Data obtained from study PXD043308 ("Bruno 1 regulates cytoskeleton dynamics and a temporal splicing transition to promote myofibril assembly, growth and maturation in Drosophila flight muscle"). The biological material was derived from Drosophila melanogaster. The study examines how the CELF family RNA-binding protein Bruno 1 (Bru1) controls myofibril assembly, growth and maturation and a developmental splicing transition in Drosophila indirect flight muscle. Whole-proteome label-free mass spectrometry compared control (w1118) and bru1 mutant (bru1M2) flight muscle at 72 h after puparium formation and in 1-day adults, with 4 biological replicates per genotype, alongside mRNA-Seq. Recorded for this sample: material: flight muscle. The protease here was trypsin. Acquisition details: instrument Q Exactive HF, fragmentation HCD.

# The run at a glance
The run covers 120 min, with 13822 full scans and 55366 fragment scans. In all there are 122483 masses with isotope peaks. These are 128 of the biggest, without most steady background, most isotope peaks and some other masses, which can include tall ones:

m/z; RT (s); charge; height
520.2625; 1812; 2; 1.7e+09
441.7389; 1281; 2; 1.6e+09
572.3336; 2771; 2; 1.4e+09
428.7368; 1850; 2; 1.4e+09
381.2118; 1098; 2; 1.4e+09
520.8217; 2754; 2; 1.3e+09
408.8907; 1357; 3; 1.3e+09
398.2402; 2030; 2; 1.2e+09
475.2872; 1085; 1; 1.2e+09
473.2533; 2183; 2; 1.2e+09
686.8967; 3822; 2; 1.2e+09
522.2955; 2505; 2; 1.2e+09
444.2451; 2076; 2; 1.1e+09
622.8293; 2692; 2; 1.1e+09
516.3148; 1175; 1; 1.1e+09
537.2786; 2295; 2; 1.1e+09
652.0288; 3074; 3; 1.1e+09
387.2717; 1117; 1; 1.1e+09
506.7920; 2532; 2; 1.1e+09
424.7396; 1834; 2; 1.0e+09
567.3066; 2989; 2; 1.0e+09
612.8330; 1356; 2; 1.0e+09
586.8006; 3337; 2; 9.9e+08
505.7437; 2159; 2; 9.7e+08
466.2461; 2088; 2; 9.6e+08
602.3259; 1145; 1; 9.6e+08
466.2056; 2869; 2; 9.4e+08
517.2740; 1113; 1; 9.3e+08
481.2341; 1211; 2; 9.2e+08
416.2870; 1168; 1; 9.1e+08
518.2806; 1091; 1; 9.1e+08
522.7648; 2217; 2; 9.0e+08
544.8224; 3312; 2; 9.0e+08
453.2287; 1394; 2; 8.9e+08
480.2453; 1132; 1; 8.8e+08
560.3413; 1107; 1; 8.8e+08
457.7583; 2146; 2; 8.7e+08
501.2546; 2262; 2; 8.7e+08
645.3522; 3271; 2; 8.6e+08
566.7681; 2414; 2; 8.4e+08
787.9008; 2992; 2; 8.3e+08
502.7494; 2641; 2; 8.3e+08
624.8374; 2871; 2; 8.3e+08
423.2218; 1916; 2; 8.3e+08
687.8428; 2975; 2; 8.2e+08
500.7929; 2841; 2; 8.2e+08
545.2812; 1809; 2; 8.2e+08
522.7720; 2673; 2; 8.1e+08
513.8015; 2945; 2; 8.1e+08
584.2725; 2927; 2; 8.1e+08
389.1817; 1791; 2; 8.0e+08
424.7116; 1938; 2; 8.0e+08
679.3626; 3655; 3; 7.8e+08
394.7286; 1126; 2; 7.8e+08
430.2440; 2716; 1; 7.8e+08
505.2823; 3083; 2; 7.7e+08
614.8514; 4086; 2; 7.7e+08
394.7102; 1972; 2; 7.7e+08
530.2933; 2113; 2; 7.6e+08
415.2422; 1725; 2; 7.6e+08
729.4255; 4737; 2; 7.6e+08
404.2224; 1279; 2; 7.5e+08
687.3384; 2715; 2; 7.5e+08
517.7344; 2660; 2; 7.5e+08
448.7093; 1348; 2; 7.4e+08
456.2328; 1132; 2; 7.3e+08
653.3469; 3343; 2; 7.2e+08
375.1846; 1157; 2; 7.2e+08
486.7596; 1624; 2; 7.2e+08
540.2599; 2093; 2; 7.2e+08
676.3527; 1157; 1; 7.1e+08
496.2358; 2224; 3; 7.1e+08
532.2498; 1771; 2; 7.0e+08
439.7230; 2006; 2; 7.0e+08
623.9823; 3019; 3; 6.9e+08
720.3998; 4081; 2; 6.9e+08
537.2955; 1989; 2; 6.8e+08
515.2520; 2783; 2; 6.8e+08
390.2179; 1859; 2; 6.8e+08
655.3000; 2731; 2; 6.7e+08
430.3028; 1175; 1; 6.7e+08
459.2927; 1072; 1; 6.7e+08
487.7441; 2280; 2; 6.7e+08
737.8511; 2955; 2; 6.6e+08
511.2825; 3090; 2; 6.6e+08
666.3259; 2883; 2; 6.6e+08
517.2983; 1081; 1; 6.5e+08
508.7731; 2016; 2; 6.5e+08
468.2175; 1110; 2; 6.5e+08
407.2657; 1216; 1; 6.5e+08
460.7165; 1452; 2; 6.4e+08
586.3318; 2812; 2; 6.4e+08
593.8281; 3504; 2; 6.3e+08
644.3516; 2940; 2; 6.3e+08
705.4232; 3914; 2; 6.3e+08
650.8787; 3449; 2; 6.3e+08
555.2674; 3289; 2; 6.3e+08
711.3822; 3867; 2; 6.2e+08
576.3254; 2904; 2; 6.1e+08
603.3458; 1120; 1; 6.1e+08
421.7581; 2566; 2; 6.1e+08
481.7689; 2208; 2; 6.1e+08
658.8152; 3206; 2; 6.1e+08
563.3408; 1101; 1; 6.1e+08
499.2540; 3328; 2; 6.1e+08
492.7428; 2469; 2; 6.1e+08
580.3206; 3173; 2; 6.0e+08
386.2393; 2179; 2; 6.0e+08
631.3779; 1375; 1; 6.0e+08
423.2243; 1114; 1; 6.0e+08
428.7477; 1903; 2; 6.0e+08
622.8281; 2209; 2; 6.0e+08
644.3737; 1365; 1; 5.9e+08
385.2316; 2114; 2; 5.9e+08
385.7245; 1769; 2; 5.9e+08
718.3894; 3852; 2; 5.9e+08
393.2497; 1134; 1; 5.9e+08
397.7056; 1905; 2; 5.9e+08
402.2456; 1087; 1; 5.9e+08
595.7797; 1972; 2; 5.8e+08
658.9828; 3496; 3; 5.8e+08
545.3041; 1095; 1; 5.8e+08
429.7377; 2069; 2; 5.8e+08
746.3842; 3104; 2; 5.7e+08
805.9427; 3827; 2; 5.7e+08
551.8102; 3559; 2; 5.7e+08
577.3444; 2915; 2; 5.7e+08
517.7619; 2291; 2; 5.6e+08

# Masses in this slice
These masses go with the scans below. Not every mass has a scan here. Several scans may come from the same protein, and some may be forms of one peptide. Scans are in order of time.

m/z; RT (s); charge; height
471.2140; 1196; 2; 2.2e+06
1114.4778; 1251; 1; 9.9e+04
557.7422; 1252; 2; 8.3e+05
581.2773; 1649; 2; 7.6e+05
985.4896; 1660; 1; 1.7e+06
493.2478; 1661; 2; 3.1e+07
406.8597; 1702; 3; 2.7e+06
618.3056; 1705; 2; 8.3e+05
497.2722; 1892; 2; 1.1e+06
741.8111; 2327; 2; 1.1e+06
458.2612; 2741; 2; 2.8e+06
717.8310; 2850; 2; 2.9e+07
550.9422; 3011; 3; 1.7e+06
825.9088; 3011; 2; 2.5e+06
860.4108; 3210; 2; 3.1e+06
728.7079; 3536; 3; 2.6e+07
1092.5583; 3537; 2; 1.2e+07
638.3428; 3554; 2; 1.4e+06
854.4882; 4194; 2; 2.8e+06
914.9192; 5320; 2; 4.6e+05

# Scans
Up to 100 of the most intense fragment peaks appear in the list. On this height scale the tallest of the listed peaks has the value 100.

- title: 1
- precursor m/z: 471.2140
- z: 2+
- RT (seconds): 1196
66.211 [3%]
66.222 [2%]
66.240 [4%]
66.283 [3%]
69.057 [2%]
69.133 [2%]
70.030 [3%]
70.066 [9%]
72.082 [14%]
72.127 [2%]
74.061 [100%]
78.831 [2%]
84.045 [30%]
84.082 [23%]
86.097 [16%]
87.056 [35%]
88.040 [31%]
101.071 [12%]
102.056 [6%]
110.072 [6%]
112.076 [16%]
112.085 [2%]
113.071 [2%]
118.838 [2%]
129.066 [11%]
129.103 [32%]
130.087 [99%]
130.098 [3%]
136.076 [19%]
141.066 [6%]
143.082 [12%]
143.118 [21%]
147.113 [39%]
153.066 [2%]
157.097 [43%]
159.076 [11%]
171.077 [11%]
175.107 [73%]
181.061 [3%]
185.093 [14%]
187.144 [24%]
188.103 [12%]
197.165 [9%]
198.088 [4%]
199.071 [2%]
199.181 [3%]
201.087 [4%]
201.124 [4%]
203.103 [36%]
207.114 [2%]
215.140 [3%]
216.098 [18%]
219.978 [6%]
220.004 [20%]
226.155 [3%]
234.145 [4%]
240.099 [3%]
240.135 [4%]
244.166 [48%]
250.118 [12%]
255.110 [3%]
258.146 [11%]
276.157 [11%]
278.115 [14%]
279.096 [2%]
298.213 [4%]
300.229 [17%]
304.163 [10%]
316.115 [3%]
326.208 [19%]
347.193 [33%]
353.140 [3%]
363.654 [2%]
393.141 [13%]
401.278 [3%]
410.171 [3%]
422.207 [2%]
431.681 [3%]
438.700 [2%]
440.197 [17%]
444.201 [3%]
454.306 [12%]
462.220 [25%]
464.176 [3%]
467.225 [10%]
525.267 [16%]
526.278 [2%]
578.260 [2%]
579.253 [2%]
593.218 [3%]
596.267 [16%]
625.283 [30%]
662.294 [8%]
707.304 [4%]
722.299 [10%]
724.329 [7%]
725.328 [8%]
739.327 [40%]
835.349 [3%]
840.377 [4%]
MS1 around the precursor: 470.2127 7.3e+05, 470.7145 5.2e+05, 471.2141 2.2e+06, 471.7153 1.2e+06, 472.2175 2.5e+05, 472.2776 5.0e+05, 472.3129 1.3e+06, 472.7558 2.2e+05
Marked peaks: 147.113 y1 +K | 276.157 y2 +E | 347.193 y3 +A | 462.220 y4 +D | 625.283 y5 +Y | 739.327 y6 +N | 840.377 y7 +T | 203.103 b2 +TT | 129.103 y1-H2O | 130.087 y1-NH3 | 258.146 y2-H2O | 722.299 y6-NH3 | 185.093 b2-H2O | 74.061 a1 | 175.107 a2 | 188.103 int(TN-CO) | 198.088 int(TN-H2O) | 201.087 int(AE) | 216.098 int(TN) | 250.118 int(NY-CO) | 278.115 int(NY) | 279.096 int(YD) | 316.115 int(DAE) | 393.141 int(NYD) | 464.176 int(NYDA) | 84.045 imm E-H2O | 84.082 imm K-NH3 | 87.056 imm N | 88.040 imm D | 102.056 imm E | 136.076 imm Y
Suggested sequence: TTNYDAEK, probability 99%
Source protein: a variant or close relative of Mf5 protein (Mf, Q9VFC7)

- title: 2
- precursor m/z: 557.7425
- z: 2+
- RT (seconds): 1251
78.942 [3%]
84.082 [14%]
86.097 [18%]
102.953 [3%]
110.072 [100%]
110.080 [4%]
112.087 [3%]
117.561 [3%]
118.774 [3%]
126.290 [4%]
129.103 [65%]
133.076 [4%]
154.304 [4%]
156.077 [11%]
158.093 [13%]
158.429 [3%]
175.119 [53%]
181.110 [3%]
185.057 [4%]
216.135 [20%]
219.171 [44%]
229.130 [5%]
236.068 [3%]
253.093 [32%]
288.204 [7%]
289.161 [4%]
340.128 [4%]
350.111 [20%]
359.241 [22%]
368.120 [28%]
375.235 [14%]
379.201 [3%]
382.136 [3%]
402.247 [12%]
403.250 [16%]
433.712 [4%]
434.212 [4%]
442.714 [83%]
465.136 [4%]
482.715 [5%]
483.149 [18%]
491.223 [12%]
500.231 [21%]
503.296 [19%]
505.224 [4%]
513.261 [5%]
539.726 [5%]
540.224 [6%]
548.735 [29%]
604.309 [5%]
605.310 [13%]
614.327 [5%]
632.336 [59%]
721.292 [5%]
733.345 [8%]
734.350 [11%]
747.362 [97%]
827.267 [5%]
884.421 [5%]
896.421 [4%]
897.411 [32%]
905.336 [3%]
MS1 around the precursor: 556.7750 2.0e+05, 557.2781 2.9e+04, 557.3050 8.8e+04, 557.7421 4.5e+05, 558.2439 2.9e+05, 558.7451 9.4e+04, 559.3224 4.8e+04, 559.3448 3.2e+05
Marked peaks: 175.119 y1 +R | 288.204 y2 +I | 375.235 y3 +S | 503.296 y4 +Q | 632.336 y5 +E | 747.362 y6 +D | 884.421 y7 +H | 442.714 y7^2 | 500.231 y8^2 +D | 368.120 b3 +DDH | 483.149 b4 +D | 158.093 y1-NH3 | 614.327 y5-H2O | 433.712 y7-H2O^2 | 491.223 y8-H2O^2 | 350.111 b3-H2O | 465.136 b4-H2O | 340.128 a3 | 548.735 precursor-H2O^2 | 253.093 int(DH) | 382.136 int(HDE) | 86.097 imm L/I | 110.072 imm H | 112.087 imm R-NH3 | 434.212 y7-H2O^2 M+1
Suggested sequence: DDHDEQSIR, probability 99%
Source protein: Heterogeneous nuclear ribonucleoprotein A1 (Hrb98DE, P07909)

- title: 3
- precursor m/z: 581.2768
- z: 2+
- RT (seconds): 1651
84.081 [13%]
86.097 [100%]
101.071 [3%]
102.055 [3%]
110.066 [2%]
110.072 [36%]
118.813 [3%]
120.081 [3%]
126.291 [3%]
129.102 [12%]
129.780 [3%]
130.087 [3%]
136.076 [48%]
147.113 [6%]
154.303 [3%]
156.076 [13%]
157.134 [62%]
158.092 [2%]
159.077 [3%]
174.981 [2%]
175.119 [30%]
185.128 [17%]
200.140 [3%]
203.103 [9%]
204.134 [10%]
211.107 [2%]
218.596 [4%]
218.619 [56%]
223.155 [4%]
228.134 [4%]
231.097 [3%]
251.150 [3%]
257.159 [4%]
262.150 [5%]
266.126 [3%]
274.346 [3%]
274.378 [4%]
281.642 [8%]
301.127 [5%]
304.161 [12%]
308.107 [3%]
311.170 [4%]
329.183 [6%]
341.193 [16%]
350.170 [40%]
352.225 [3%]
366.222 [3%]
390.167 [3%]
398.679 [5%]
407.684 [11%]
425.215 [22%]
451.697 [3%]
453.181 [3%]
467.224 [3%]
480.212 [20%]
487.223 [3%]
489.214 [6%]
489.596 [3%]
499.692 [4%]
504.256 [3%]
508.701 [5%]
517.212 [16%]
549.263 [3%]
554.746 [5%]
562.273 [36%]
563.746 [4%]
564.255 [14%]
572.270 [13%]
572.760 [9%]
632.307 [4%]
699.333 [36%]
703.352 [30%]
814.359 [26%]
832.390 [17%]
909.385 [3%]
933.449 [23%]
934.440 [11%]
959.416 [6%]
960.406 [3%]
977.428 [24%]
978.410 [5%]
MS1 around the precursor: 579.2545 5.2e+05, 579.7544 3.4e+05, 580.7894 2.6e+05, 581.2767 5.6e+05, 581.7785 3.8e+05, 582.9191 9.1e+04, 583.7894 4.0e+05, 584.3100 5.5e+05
Marked peaks: 175.119 y1 +R | 262.150 y2 +S | 425.215 y3 +Y | 562.273 y4 +H | 281.642 y4^2 | 699.333 y5 +H | 350.170 y5^2 | 814.359 y6 +D | 407.684 y6^2 | 977.428 y7 +Y | 489.214 y7^2 | 185.128 b2 +AI | 158.092 y1-NH3 | 398.679 y6-H2O^2 | 959.416 y7-H2O | 480.212 y7-H2O^2 | 157.134 a2 | 572.270 precursor-H2O^2 | 572.760 precursor-NH3^2 | 301.127 int(HY) | 86.097 imm L/I | 110.072 imm H | 136.076 imm Y
Suggested sequence: AIYDHHYSR, probability 99%
Source protein: Mf5 protein (Mf, Q9VFC7)

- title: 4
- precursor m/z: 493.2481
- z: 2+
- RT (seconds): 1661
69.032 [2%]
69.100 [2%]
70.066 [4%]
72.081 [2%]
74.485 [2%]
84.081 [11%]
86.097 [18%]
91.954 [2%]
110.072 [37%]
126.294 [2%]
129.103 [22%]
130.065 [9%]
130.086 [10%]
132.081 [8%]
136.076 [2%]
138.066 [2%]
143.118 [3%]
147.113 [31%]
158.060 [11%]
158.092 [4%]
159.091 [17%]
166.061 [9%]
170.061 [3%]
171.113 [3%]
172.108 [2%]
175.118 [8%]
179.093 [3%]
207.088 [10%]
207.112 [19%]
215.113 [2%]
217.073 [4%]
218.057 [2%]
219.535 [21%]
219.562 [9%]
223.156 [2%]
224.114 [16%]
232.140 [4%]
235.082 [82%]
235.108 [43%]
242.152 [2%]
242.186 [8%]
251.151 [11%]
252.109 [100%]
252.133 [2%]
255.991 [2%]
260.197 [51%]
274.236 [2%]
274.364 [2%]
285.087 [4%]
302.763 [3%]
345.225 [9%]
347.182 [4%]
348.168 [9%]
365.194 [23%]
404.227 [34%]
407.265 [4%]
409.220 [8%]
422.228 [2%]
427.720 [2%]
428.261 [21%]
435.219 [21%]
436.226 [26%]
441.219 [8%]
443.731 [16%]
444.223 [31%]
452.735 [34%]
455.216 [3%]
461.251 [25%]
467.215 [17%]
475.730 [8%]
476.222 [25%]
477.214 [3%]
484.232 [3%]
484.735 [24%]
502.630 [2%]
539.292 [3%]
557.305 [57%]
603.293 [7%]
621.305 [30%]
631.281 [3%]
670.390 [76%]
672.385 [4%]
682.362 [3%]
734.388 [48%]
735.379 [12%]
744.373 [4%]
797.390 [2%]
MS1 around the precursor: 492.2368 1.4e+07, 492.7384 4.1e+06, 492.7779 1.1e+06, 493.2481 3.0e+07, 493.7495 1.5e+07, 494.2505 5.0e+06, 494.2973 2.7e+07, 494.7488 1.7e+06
Marked peaks: 175.118 y1 +R | 232.140 y2 +G | 345.225 y3 +I | 621.305 y5 +EM[Oxidation] | 734.388 y6 +L | 436.226 y7^2 +H | 252.109 b2 +NH | 365.194 b3 +L | 158.092 y1-NH3 | 215.113 y2-NH3 | 428.261 y4-CH4SO | 557.305 y5-CH4SO | 603.293 y5-H2O | 670.390 y6-CH4SO | 404.227 y7-CH4SO^2 | 235.082 b2-NH3 | 347.182 b3-H2O | 348.168 b3-NH3 | 476.222 b4-H2O | 477.214 b4-NH3 | 224.114 a2 | 461.251 precursor-CH4SO^2 | 484.735 precursor-NH3^2 | 86.097 imm L/I | 110.072 imm H
Suggested sequence: NHLEM[Oxidation]IGR, probability 99%
Source protein: Mf5 protein (Mf, Q9VFC7)

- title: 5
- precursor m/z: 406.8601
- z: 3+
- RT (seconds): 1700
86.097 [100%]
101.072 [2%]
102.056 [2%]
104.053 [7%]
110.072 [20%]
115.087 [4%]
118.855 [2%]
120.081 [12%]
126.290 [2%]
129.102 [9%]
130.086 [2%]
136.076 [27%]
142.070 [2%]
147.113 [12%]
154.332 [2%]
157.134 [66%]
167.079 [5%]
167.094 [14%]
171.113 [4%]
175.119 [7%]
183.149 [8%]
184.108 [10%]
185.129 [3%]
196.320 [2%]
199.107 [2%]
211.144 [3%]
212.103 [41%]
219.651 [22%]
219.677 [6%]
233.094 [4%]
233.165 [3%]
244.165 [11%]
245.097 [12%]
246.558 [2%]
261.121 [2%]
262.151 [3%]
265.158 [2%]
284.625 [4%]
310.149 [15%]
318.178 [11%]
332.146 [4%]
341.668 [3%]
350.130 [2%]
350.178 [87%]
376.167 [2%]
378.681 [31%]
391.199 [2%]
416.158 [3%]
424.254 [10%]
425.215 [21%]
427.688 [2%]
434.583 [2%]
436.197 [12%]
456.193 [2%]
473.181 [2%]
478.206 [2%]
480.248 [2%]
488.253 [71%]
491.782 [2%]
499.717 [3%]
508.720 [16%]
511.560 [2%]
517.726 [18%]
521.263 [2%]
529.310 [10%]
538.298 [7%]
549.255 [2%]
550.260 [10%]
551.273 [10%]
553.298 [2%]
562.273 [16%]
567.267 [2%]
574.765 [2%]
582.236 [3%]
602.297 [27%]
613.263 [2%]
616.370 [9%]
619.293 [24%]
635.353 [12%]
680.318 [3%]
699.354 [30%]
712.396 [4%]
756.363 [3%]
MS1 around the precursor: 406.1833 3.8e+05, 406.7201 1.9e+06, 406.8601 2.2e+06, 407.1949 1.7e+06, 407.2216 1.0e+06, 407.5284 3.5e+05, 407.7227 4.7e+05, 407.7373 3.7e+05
Relative to scan 3, this peptide measures about 57.02 Da heavier. Shared peaks include that scan's b2, y1, y2 and y3. Moved by the same mass, divided by the ion's charge: that scan's y4 to 619.293, y4^2 to 310.149, y5^2 to 378.681, y6^2 to 436.197, y7^2 to 517.726.
Marked peaks: 175.119 y1 +R | 262.151 y2 +S | 425.215 y3 +Y | 619.293 y4 +H[Carbamidomethyl] | 310.149 y4^2 | 378.681 y5^2 +H | 436.197 y6^2 +D | 517.726 y7^2 +Y | 185.129 b2 +AI | 508.720 y7-H2O^2 | 157.134 a2 | 416.158 int(YDH) | 86.097 imm L/I | 110.072 imm H | 136.076 imm Y
Suggested sequence: AIYDHH[Carbamidomethyl]YSR, probability 65%; alternatively AIYDH[Carbamidomethyl]HYSR, probability 5%; alternatively other, probability 30%
Source protein: Mf5 protein (Mf, Q9VFC7), if the peptide is right

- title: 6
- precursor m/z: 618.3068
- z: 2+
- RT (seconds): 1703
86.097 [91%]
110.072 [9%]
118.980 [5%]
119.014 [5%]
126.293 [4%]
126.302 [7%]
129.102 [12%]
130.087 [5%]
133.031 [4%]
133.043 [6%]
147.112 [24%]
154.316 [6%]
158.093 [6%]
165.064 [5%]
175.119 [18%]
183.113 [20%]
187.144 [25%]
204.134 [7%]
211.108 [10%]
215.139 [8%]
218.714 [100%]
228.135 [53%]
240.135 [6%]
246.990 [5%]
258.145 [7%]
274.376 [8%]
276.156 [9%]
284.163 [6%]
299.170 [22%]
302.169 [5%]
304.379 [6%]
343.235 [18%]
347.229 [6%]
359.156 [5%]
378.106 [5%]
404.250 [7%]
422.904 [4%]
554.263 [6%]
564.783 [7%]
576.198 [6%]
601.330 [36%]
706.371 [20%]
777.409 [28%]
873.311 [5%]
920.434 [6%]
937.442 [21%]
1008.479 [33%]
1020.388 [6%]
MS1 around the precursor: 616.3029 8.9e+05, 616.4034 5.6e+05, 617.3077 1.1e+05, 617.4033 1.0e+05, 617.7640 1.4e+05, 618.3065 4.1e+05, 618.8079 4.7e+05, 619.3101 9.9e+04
Marked peaks: 147.112 y1 +K | 347.229 y3 +TV | 404.250 y4 +G | 706.371 y7 +NST | 777.409 y8 +A | 937.442 y9 +C[Carbamidomethyl] | 1008.479 y10 +A | 228.135 b2 +IN | 299.170 b3 +A | 129.102 y1-H2O | 130.087 y1-NH3 | 211.108 b2-NH3 | 240.135 int(GTV-H2O) | 258.145 int(GTV) | 86.097 imm L/I | 133.043 imm C(cam)
Suggested sequence: INAC[Carbamidomethyl]ANSTGTVK, probability 99%
Source protein: MIP15933p (Eb1-RA, D3DMK3)

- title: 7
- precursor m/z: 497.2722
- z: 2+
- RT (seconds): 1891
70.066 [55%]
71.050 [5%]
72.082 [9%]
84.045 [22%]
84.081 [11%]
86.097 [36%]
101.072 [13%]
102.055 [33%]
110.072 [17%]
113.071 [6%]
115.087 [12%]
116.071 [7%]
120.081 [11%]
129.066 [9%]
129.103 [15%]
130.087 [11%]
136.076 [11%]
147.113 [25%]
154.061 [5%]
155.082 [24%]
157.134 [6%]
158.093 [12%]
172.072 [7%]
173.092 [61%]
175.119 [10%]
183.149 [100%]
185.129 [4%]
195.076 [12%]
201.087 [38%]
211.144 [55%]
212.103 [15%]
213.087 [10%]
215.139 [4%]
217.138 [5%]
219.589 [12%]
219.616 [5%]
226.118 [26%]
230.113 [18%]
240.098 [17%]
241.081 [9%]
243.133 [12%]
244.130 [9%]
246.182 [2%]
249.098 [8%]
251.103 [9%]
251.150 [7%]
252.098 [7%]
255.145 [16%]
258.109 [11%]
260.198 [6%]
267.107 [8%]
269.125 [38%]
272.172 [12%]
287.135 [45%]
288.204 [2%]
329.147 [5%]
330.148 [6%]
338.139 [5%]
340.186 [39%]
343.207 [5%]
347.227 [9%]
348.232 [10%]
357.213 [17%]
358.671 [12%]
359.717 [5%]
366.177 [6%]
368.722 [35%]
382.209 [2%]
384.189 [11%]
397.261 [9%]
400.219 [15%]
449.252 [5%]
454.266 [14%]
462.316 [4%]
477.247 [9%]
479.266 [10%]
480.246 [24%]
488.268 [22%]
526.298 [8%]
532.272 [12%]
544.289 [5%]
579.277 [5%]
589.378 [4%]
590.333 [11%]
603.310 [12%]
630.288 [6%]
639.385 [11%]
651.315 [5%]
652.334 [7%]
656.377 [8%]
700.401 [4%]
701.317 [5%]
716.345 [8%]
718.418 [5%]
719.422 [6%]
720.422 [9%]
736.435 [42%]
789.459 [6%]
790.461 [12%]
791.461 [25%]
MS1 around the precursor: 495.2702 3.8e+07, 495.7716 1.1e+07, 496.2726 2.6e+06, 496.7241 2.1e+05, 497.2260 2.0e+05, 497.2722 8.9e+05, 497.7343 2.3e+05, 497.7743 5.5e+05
Marked peaks: 147.113 y1 +K | 260.198 y2 +L | 397.261 y3 +H | 526.298 y4 +E | 639.385 y5 +L | 736.435 y6 +P | 368.722 y6^2 | 258.109 b2 +QE | 129.103 y1-H2O | 130.087 y1-NH3 | 718.418 y6-H2O | 359.717 y6-H2O^2 | 240.098 b2-H2O | 241.081 b2-NH3 | 338.139 b3-NH3 | 579.277 b5-H2O | 716.345 b6-H2O | 358.671 b6-H2O^2 | 101.072 a1 | 230.113 a2 | 488.268 precursor-H2O^2 | 340.186 int(EPL) | 477.247 int(PLEH) | 590.333 int(PLEHL) | 70.066 imm P | 84.045 imm E-H2O | 84.081 imm K-NH3 | 86.097 imm L/I | 102.055 imm E | 110.072 imm H
Suggested sequence: QEPLEHLK, probability 99%
Source protein: GEO05126p1 (Dmel\CG6329, Q7K188)

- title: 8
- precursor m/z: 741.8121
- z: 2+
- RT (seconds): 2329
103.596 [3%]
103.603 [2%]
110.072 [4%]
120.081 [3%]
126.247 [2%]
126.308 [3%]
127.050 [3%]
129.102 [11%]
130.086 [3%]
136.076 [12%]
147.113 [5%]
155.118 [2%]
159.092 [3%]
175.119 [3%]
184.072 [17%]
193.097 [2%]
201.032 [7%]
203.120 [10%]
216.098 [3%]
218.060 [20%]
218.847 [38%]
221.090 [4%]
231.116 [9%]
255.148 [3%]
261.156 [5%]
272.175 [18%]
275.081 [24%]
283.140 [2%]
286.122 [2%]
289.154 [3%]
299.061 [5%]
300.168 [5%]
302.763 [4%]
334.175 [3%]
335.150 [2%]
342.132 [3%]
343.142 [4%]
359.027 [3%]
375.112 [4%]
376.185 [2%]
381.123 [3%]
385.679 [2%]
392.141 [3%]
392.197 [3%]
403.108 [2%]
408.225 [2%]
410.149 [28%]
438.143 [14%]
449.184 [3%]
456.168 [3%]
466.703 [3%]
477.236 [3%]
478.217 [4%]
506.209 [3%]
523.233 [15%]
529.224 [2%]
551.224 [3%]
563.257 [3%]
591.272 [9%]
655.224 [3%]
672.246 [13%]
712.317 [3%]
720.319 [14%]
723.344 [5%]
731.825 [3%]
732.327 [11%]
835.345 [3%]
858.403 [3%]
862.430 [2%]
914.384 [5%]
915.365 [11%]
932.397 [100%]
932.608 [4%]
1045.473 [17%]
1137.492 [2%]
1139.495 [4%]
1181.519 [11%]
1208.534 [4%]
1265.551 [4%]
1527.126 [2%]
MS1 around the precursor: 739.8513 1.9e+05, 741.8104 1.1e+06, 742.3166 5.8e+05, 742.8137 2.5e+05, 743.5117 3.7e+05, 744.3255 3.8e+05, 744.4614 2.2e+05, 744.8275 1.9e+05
Marked peaks: 147.113 y1 +K | 261.156 y2 +N | 376.185 y3 +D | 477.236 y4 +T | 591.272 y5 +N | 720.319 y6 +E | 835.345 y7 +D | 932.397 y8 +P | 466.703 y8^2 | 1045.473 y9 +I | 1208.534 y10 +Y | 1265.551 y11 +G | 218.060 b2 +GC[Carbamidomethyl] | 275.081 b3 +G | 438.143 b4 +Y | 551.224 b5 +I | 129.102 y1-H2O | 130.086 y1-NH3 | 914.384 y8-H2O | 915.365 y8-NH3 | 410.149 a4 | 523.233 a5 | 216.098 int(NT) | 334.175 int(GYI) | 342.132 int(PDE) | 381.123 int(C[Carbamidomethyl]GY) | 672.246 int(PDENTD) | 136.076 imm Y
Suggested sequence: GC[Carbamidomethyl]GYIPDENTDNK, probability 99%
Source protein: GEO05126p1 (Dmel\CG6329, Q7K188)

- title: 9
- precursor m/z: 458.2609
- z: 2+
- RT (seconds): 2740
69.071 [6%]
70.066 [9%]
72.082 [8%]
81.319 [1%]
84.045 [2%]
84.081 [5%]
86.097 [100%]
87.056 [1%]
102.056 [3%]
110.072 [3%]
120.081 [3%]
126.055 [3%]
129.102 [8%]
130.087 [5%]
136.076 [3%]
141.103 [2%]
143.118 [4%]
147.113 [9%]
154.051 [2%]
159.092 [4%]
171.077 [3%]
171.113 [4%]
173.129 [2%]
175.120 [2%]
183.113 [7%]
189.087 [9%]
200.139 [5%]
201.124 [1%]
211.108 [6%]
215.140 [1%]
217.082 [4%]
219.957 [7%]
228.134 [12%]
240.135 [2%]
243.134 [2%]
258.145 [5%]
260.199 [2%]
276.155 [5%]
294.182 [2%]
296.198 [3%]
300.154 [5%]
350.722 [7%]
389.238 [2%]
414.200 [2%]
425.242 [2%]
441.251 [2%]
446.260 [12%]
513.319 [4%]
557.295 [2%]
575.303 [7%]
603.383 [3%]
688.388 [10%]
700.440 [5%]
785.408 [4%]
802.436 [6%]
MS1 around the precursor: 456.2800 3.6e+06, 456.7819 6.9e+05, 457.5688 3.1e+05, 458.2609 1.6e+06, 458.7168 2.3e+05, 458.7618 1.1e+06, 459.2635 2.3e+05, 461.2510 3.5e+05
Marked peaks: 147.113 y1 +K | 276.155 y2 +E | 389.238 y3 +L | 446.260 y4 +G | 575.303 y5 +E | 688.388 y6 +L | 802.436 y7 +N | 228.134 b2 +IN | 129.102 y1-H2O | 130.087 y1-NH3 | 258.145 y2-H2O | 557.295 y5-H2O | 785.408 y7-NH3 | 211.108 b2-NH3 | 200.139 a2 | 143.118 int(GL-CO) | 171.113 int(GL) | 215.140 int(LE-CO) | 243.134 int(LE) | 300.154 int(LEG) | 414.200 int(NLEG) | 84.045 imm E-H2O | 84.081 imm K-NH3 | 86.097 imm L/I | 87.056 imm N | 102.056 imm E
Suggested sequence: INLEGLEK, probability 99%
Source protein: MIP15933p (Eb1-RA, D3DMK3)

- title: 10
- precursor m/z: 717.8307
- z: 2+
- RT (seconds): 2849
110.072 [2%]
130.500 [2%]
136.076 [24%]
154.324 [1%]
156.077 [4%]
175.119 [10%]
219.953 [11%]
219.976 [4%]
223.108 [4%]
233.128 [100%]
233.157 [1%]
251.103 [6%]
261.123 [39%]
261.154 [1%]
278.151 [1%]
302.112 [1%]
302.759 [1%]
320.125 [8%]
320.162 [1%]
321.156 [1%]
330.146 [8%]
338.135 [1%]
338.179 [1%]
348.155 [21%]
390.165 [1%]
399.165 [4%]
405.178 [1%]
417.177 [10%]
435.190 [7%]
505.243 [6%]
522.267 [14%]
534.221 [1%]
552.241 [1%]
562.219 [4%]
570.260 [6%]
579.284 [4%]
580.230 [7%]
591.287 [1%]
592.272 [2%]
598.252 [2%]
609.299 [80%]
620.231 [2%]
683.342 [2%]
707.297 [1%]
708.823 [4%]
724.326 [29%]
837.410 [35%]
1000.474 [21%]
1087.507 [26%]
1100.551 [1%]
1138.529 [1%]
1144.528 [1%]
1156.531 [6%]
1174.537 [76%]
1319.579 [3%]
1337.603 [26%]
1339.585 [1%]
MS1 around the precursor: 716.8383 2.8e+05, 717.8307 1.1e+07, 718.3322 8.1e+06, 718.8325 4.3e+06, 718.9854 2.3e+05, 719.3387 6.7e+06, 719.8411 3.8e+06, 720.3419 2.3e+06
Marked peaks: 175.119 y1 +R | 338.179 y2 +Y | 522.267 y4 +PS | 609.299 y5 +S | 724.326 y6 +D | 837.410 y7 +L | 1000.474 y8 +Y | 1087.507 y9 +S | 1174.537 y10 +S | 1337.603 y11 +Y | 261.123 b2 +PY | 348.155 b3 +S | 435.190 b4 +S | 598.252 b5 +Y | 321.156 y2-NH3 | 505.243 y4-NH3 | 591.287 y5-H2O | 592.272 y5-NH3 | 707.297 y6-NH3 | 1156.531 y10-H2O | 1319.579 y11-H2O | 330.146 b3-H2O | 417.177 b4-H2O | 233.128 a2 | 320.162 a3 | 570.260 a5 | 708.823 precursor-H2O^2 | 223.108 int(YS-CO) | 251.103 int(YS) | 320.125 int(YSS-H2O) | 338.135 int(YSS) | 136.076 imm Y
Suggested sequence: PYSSYLDSPSYR, probability 99%
Source protein: Mf5 protein (Mf, Q9VFC7)

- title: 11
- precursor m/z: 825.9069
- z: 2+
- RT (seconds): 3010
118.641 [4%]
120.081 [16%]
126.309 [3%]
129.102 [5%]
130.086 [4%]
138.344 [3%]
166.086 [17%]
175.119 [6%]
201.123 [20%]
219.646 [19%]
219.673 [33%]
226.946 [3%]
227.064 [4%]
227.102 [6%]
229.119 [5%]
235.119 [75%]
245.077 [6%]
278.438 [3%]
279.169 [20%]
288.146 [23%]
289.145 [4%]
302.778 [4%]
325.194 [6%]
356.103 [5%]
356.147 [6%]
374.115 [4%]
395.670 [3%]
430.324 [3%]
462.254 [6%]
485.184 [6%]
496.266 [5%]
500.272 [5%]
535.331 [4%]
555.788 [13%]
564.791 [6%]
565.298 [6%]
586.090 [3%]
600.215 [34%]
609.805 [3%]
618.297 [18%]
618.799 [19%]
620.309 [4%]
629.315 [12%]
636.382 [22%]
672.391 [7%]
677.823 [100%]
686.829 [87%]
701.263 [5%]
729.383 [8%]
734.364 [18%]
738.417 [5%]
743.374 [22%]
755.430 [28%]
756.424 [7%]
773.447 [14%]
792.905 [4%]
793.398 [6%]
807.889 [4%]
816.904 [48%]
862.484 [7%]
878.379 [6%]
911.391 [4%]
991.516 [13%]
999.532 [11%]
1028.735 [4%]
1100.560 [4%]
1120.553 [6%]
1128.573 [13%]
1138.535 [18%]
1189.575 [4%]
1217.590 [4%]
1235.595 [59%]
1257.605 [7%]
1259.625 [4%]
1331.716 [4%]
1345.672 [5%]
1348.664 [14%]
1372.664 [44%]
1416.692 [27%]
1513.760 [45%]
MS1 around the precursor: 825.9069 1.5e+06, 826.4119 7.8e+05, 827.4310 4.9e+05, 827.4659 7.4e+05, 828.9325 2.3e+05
Marked peaks: 166.086 y1 +F | 279.169 y2 +L | 878.379 y7 | 1189.575 y10 +PLT | 1345.672 y11 +R | 1416.692 y12 +A | 1513.760 y13 +P | 235.119 b2 +HP | 462.254 b4 +AR | 672.391 b6 +PL | 773.447 b7 +T | 999.532 b9 +PE | 500.272 b9^2 | 1128.573 b10 +E | 564.791 b10^2 | 1257.605 b11 +E | 629.315 b11^2 | 1372.664 b12 +D | 686.829 b12^2 | 743.374 b13^2 +L | 288.146 b3-H2O | 755.430 b7-H2O | 756.424 b7-NH3 | 555.788 b10-H2O^2 | 620.309 b11-H2O^2 | 677.823 b12-H2O^2 | 734.364 b13-H2O^2 | 816.904 precursor-H2O^2 | 201.123 int(DL-CO) | 227.064 int(ED-H2O) | 227.102 int(PE) | 229.119 int(DL) | 245.077 int(ED) | 356.147 int(PEE) | 485.184 int(PEEE) | 535.331 int(PARPL) | 600.215 int(PEEED) | 636.382 int(PARPLT) | 120.081 imm F | 565.298 b10^2 M+1
Suggested sequence: HPARPLTPEEEDLF, probability 99%
Source protein: Mf5 protein (Mf, Q9VFC7)

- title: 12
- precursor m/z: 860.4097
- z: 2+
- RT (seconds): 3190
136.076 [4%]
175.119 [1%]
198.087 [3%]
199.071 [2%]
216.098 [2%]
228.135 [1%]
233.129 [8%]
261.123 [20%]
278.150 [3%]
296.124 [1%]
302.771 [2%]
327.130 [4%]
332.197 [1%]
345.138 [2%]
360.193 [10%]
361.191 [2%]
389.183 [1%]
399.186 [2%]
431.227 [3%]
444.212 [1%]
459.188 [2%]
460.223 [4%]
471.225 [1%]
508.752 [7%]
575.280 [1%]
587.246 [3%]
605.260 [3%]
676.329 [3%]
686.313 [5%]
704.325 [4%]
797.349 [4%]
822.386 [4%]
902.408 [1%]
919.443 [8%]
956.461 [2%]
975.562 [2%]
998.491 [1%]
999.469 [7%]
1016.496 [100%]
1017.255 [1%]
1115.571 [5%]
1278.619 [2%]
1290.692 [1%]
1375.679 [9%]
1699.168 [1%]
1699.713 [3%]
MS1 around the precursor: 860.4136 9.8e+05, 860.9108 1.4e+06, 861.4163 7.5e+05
Marked peaks: 175.119 y1 +R | 822.386 y6 | 919.443 y7 +P | 460.223 y7^2 | 1016.496 y8 +P | 508.752 y8^2 | 1115.571 y9 +V | 1278.619 y10 +Y | 1375.679 y11 +P | 216.098 b3 +AGS | 345.138 b4 +E | 605.260 b6 +PY | 704.325 b7 +V | 902.408 y7-NH3 | 998.491 y8-H2O | 999.469 y8-NH3 | 198.087 b3-H2O | 327.130 b4-H2O | 587.246 b6-H2O | 686.313 b7-H2O | 676.329 a7 | 233.129 int(PY-CO) | 261.123 int(PY) | 360.193 int(PYV) | 136.076 imm Y
Suggested sequence: AGSEPYVPPPSYWNR, probability 99%
Source protein: Mf5 protein (Mf, Q9VFC7)

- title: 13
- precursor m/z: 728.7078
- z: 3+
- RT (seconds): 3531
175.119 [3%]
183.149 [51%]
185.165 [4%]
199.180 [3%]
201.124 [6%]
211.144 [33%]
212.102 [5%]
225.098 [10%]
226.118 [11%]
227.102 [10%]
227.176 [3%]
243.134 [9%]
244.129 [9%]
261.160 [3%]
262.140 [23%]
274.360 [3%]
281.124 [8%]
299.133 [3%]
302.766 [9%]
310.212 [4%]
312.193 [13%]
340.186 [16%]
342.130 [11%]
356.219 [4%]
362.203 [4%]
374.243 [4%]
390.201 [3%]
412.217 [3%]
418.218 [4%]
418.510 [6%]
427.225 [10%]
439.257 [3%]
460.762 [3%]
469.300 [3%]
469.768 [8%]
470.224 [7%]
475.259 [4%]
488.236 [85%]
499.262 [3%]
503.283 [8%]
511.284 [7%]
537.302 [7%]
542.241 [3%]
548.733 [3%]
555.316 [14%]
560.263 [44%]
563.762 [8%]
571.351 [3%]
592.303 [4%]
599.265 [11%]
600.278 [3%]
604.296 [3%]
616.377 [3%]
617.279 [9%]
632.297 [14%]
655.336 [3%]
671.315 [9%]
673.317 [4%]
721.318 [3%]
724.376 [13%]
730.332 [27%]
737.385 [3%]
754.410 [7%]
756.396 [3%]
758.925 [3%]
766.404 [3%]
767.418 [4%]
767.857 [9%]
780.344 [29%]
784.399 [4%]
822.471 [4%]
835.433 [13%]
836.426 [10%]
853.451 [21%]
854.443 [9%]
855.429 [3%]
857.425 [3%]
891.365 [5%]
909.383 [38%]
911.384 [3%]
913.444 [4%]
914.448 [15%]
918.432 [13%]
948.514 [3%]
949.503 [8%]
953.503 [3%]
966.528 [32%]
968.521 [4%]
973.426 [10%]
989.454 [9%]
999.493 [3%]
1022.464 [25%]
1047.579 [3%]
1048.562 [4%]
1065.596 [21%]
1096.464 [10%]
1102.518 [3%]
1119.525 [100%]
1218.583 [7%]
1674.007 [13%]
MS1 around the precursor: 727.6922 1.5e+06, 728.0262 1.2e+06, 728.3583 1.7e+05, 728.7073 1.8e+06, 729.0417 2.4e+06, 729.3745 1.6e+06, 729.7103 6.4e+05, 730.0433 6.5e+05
Marked peaks: 262.140 y2 +DK | 488.236 y4 +PE | 617.279 y5 +E | 780.344 y6 +Y | 909.383 y7 +E | 1022.464 y8 +L | 1119.525 y9 +P | 560.263 y9^2 | 1218.583 y10 +V | 244.129 b2 +DK | 555.316 b5 +PLT | 766.404 b7 +PN | 853.451 b8 +S | 427.225 b8^2 | 966.528 b9 +L | 1065.596 b10 +V | 470.224 y4-H2O | 599.265 y5-H2O | 891.365 y7-H2O | 857.425 y15-NH3^2 | 226.118 b2-H2O | 227.102 b2-NH3 | 537.302 b5-H2O | 835.433 b8-H2O | 836.426 b8-NH3 | 418.218 b8-H2O^2 | 948.514 b9-H2O | 949.503 b9-NH3 | 475.259 b9-NH3^2 | 1047.579 b10-H2O | 1048.562 b10-NH3 | 183.149 int(PL-CO) | 201.124 int(SL) | 211.144 int(PL) | 212.102 int(PN) | 243.134 int(LE) | 281.124 int(PNS-H2O) | 299.133 int(PNS) | 310.212 int(LVP) | 312.193 int(PLT) | 340.186 int(PLE) | 342.130 int(PED) | 412.217 int(PNSL) | 439.257 int(VPLE) | 632.297 int(PLEYE)
Suggested sequence: DKPLTPNSLVPLEYEPEDK, probability 99%
Source protein: Mf5 protein (Mf, Q9VFC7)
Probably co-isolated: SHFDLAIEVTDDLPQHGTGK/3 at m/z 727.36, with 225.098 b2 | 362.203 y4 | 499.262 y5 | 600.278 b5 | 671.315 b6 | 724.376 y7 | 784.399 b7 | 913.444 b8

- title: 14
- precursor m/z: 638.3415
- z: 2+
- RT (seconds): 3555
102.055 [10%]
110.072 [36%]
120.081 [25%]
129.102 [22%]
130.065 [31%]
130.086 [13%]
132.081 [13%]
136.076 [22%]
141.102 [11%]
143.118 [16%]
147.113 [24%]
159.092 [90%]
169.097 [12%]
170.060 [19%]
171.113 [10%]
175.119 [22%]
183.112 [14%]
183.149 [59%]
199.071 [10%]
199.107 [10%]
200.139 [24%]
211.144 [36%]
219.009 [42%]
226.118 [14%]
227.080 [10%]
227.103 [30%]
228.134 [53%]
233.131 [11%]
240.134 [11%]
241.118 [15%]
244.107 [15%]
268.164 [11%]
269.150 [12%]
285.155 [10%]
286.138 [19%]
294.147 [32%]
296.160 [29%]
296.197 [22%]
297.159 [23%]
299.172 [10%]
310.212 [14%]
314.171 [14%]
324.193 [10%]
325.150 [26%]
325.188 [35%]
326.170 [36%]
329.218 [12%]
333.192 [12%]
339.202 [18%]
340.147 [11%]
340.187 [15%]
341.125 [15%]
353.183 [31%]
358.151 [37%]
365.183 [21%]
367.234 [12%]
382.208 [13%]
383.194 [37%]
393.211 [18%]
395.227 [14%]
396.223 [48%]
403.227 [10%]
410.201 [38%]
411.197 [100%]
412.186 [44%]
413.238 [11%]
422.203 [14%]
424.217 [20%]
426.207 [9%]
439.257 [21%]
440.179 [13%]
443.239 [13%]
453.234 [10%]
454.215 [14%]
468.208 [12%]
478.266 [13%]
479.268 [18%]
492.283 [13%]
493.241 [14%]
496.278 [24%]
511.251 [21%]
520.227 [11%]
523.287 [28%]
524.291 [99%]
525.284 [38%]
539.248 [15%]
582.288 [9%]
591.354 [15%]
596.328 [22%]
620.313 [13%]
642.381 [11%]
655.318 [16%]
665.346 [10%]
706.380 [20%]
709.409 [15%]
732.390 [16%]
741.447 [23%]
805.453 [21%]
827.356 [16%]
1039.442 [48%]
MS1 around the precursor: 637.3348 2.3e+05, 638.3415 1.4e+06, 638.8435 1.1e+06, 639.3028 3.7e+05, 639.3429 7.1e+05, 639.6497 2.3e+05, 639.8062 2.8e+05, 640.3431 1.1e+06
Marked peaks: 147.113 y1 +K | 294.147 y2 +M[Oxidation] | 393.211 y3 +V | 492.283 y4 +V | 591.354 y5 +V | 706.380 y6 +D | 805.453 y7 +V | 403.227 y7^2 | 244.107 b2 +WG | 358.151 b3 +N | 129.102 y1-H2O | 130.086 y1-NH3 | 329.218 y3-CH4SO | 642.381 y6-CH4SO | 741.447 y7-CH4SO | 340.147 b3-H2O | 341.125 b3-NH3 | 454.215 b4-NH3 | 159.092 imm W
Suggested sequence: WGNIVDVVVM[Oxidation]K, probability 99%
Source protein: Heterogeneous nuclear ribonucleoprotein A1 (Hrb98DE, P07909) (or a close relative)

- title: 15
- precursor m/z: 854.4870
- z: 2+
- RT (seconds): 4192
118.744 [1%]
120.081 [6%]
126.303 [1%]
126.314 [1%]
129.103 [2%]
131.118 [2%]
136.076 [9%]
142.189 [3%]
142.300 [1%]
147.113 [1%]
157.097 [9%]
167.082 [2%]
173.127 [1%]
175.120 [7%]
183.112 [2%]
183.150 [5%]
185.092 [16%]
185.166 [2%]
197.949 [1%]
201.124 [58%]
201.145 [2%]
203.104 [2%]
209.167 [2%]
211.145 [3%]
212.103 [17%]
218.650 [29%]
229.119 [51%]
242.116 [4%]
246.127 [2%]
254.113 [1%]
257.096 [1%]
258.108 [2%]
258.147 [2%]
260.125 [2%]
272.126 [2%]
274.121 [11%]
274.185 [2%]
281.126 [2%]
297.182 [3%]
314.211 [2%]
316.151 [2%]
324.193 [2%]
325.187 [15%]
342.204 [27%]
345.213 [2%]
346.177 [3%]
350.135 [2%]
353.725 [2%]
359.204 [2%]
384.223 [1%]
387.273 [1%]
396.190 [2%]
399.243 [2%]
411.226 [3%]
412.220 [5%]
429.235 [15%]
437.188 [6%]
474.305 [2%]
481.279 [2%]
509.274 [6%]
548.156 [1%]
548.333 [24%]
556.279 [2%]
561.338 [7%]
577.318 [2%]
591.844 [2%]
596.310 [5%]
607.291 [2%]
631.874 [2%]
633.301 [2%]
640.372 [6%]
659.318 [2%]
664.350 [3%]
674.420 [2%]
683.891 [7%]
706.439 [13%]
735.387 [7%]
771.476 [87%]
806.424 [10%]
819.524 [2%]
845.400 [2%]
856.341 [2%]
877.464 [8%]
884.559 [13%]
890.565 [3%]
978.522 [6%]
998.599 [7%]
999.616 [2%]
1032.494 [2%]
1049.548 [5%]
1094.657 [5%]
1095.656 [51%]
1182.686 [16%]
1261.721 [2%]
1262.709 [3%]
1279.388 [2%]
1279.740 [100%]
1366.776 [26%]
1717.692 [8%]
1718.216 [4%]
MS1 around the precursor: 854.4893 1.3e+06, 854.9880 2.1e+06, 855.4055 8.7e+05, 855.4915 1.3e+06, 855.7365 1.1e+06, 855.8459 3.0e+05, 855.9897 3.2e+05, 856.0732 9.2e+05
Marked peaks: 175.120 y1 +R | 274.185 y2 +V | 387.273 y3 +I | 474.305 y4 +S | 561.338 y5 +S | 674.420 y6 +I | 771.476 y7 +P | 884.559 y8 +L | 998.599 y9 +N | 1095.656 y10 +P | 548.333 y10^2 | 1182.686 y11 +S | 591.844 y11^2 | 1279.740 y12 +P | 640.372 y12^2 | 1366.776 y13 +S | 683.891 y13^2 | 229.119 b2 +DL | 342.204 b3 +L | 429.235 b4 +S | 1261.721 y12-H2O | 1262.709 y12-NH3 | 324.193 b3-H2O | 411.226 b4-H2O | 201.124 a2 | 314.211 a3 | 157.097 int(SP-CO) | 167.082 int(SP-H2O) | 183.150 int(LP-CO) | 185.092 int(SP) | 211.145 int(LP) | 212.103 int(PN) | 254.113 int(SPS-H2O) | 272.126 int(SPS) | 325.187 int(PNL) | 396.190 int(PSPN) | 412.220 int(SPNL) | 509.274 int(PSPNL)
Suggested sequence: DLLSPSPNLPISSIVR, probability 99%
Source protein: Mf5 protein (Mf, Q9VFC7)
Probably co-isolated: LC[Carbamidomethyl]YVALDFEQEM[Oxidation]ATAAASTSLEK/3 at m/z 855.40, with 147.113 y1 | 274.121 b2 | 437.188 b3 | 577.318 y5 | 607.291 b5 | 664.350 y6 | 735.387 y7 | 806.424 y8 | 877.464 y9 | 1049.548 y11

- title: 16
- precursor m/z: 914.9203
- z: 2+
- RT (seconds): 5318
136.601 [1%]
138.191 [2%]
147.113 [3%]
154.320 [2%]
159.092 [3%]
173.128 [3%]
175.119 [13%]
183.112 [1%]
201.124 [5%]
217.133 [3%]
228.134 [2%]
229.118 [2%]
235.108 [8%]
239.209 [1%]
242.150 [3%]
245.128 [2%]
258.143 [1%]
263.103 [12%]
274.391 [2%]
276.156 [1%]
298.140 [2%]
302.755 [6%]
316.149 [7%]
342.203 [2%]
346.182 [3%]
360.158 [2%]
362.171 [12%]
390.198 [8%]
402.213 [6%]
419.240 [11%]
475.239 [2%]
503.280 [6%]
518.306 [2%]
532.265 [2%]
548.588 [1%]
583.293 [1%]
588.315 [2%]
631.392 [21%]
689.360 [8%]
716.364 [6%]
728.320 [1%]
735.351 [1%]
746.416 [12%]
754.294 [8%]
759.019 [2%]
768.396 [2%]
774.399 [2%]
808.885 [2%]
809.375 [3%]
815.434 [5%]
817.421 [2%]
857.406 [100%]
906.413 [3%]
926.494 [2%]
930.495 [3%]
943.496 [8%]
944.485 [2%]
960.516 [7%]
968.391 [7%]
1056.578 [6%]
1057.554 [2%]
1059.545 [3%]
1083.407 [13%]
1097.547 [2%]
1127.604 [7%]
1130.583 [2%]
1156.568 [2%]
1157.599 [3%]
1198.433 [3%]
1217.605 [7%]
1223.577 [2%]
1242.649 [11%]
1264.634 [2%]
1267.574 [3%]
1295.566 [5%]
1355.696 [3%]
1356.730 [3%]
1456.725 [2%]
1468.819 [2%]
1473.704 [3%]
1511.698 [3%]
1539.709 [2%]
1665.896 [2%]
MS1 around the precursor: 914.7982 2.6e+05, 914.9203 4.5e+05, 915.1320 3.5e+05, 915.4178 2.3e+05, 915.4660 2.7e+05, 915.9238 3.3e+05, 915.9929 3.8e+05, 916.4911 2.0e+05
Marked peaks: no assignments
Suggested sequence: unidentified

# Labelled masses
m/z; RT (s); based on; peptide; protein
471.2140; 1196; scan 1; TTNYDAEK; a variant or close relative of Mf5 protein (Q9VFC7)
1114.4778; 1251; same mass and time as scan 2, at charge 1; DDHDEQSIR; Hrb98DE
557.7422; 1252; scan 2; DDHDEQSIR; Hrb98DE
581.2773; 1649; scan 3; AIYDHHYSR; Mf5 protein (Q9VFC7)
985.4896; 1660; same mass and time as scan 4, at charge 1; NHLEM[Oxidation]IGR; Mf5 protein (Q9VFC7)
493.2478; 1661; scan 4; NHLEM[Oxidation]IGR; Mf5 protein (Q9VFC7)
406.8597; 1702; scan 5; AIYDHH[Carbamidomethyl]YSR (uncertain); Mf5 protein (Q9VFC7), if the peptide is right
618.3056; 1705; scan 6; INAC[Carbamidomethyl]ANSTGTVK; Eb1-RA
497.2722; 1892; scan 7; QEPLEHLK; GEO05126p1 (Q7K188)
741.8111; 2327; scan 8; GC[Carbamidomethyl]GYIPDENTDNK; GEO05126p1 (Q7K188)
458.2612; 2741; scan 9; INLEGLEK; Eb1-RA
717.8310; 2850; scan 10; PYSSYLDSPSYR; Mf5 protein (Q9VFC7)
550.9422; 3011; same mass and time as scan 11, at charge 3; HPARPLTPEEEDLF; Mf5 protein (Q9VFC7)
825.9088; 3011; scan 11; HPARPLTPEEEDLF; Mf5 protein (Q9VFC7)
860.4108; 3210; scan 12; AGSEPYVPPPSYWNR; Mf5 protein (Q9VFC7)
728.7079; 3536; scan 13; DKPLTPNSLVPLEYEPEDK; Mf5 protein (Q9VFC7)
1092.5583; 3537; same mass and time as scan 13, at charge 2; DKPLTPNSLVPLEYEPEDK; Mf5 protein (Q9VFC7)
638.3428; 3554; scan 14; WGNIVDVVVM[Oxidation]K; Hrb98DE (or a close relative)
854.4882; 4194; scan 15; DLLSPSPNLPISSIVR; Mf5 protein (Q9VFC7)
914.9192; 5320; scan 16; unknown; -

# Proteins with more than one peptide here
- Scans 1, 3, 4, 10, 11, 12, 13 and 15: 8 peptides of Mf5 protein (Mf, Q9VFC7) or of its close relatives. Scan 5 may belong here too.
- Scans 2 and 14: 2 peptides of Heterogeneous nuclear ribonucleoprotein A1 (Hrb98DE, P07909). These scans cover residues 54-64 and 131-139 of its 365 residues. 1 of the peptides could also come from a close relative.
- Scans 6 and 9: 2 peptides of MIP15933p (Eb1-RA, D3DMK3). These scans cover residues 220-231 and 256-263 of its 318 residues.
- Scans 7 and 8: 2 peptides of GEO05126p1 (Dmel\CG6329, Q7K188). These scans cover residues 54-61 and 85-97 of its 155 residues.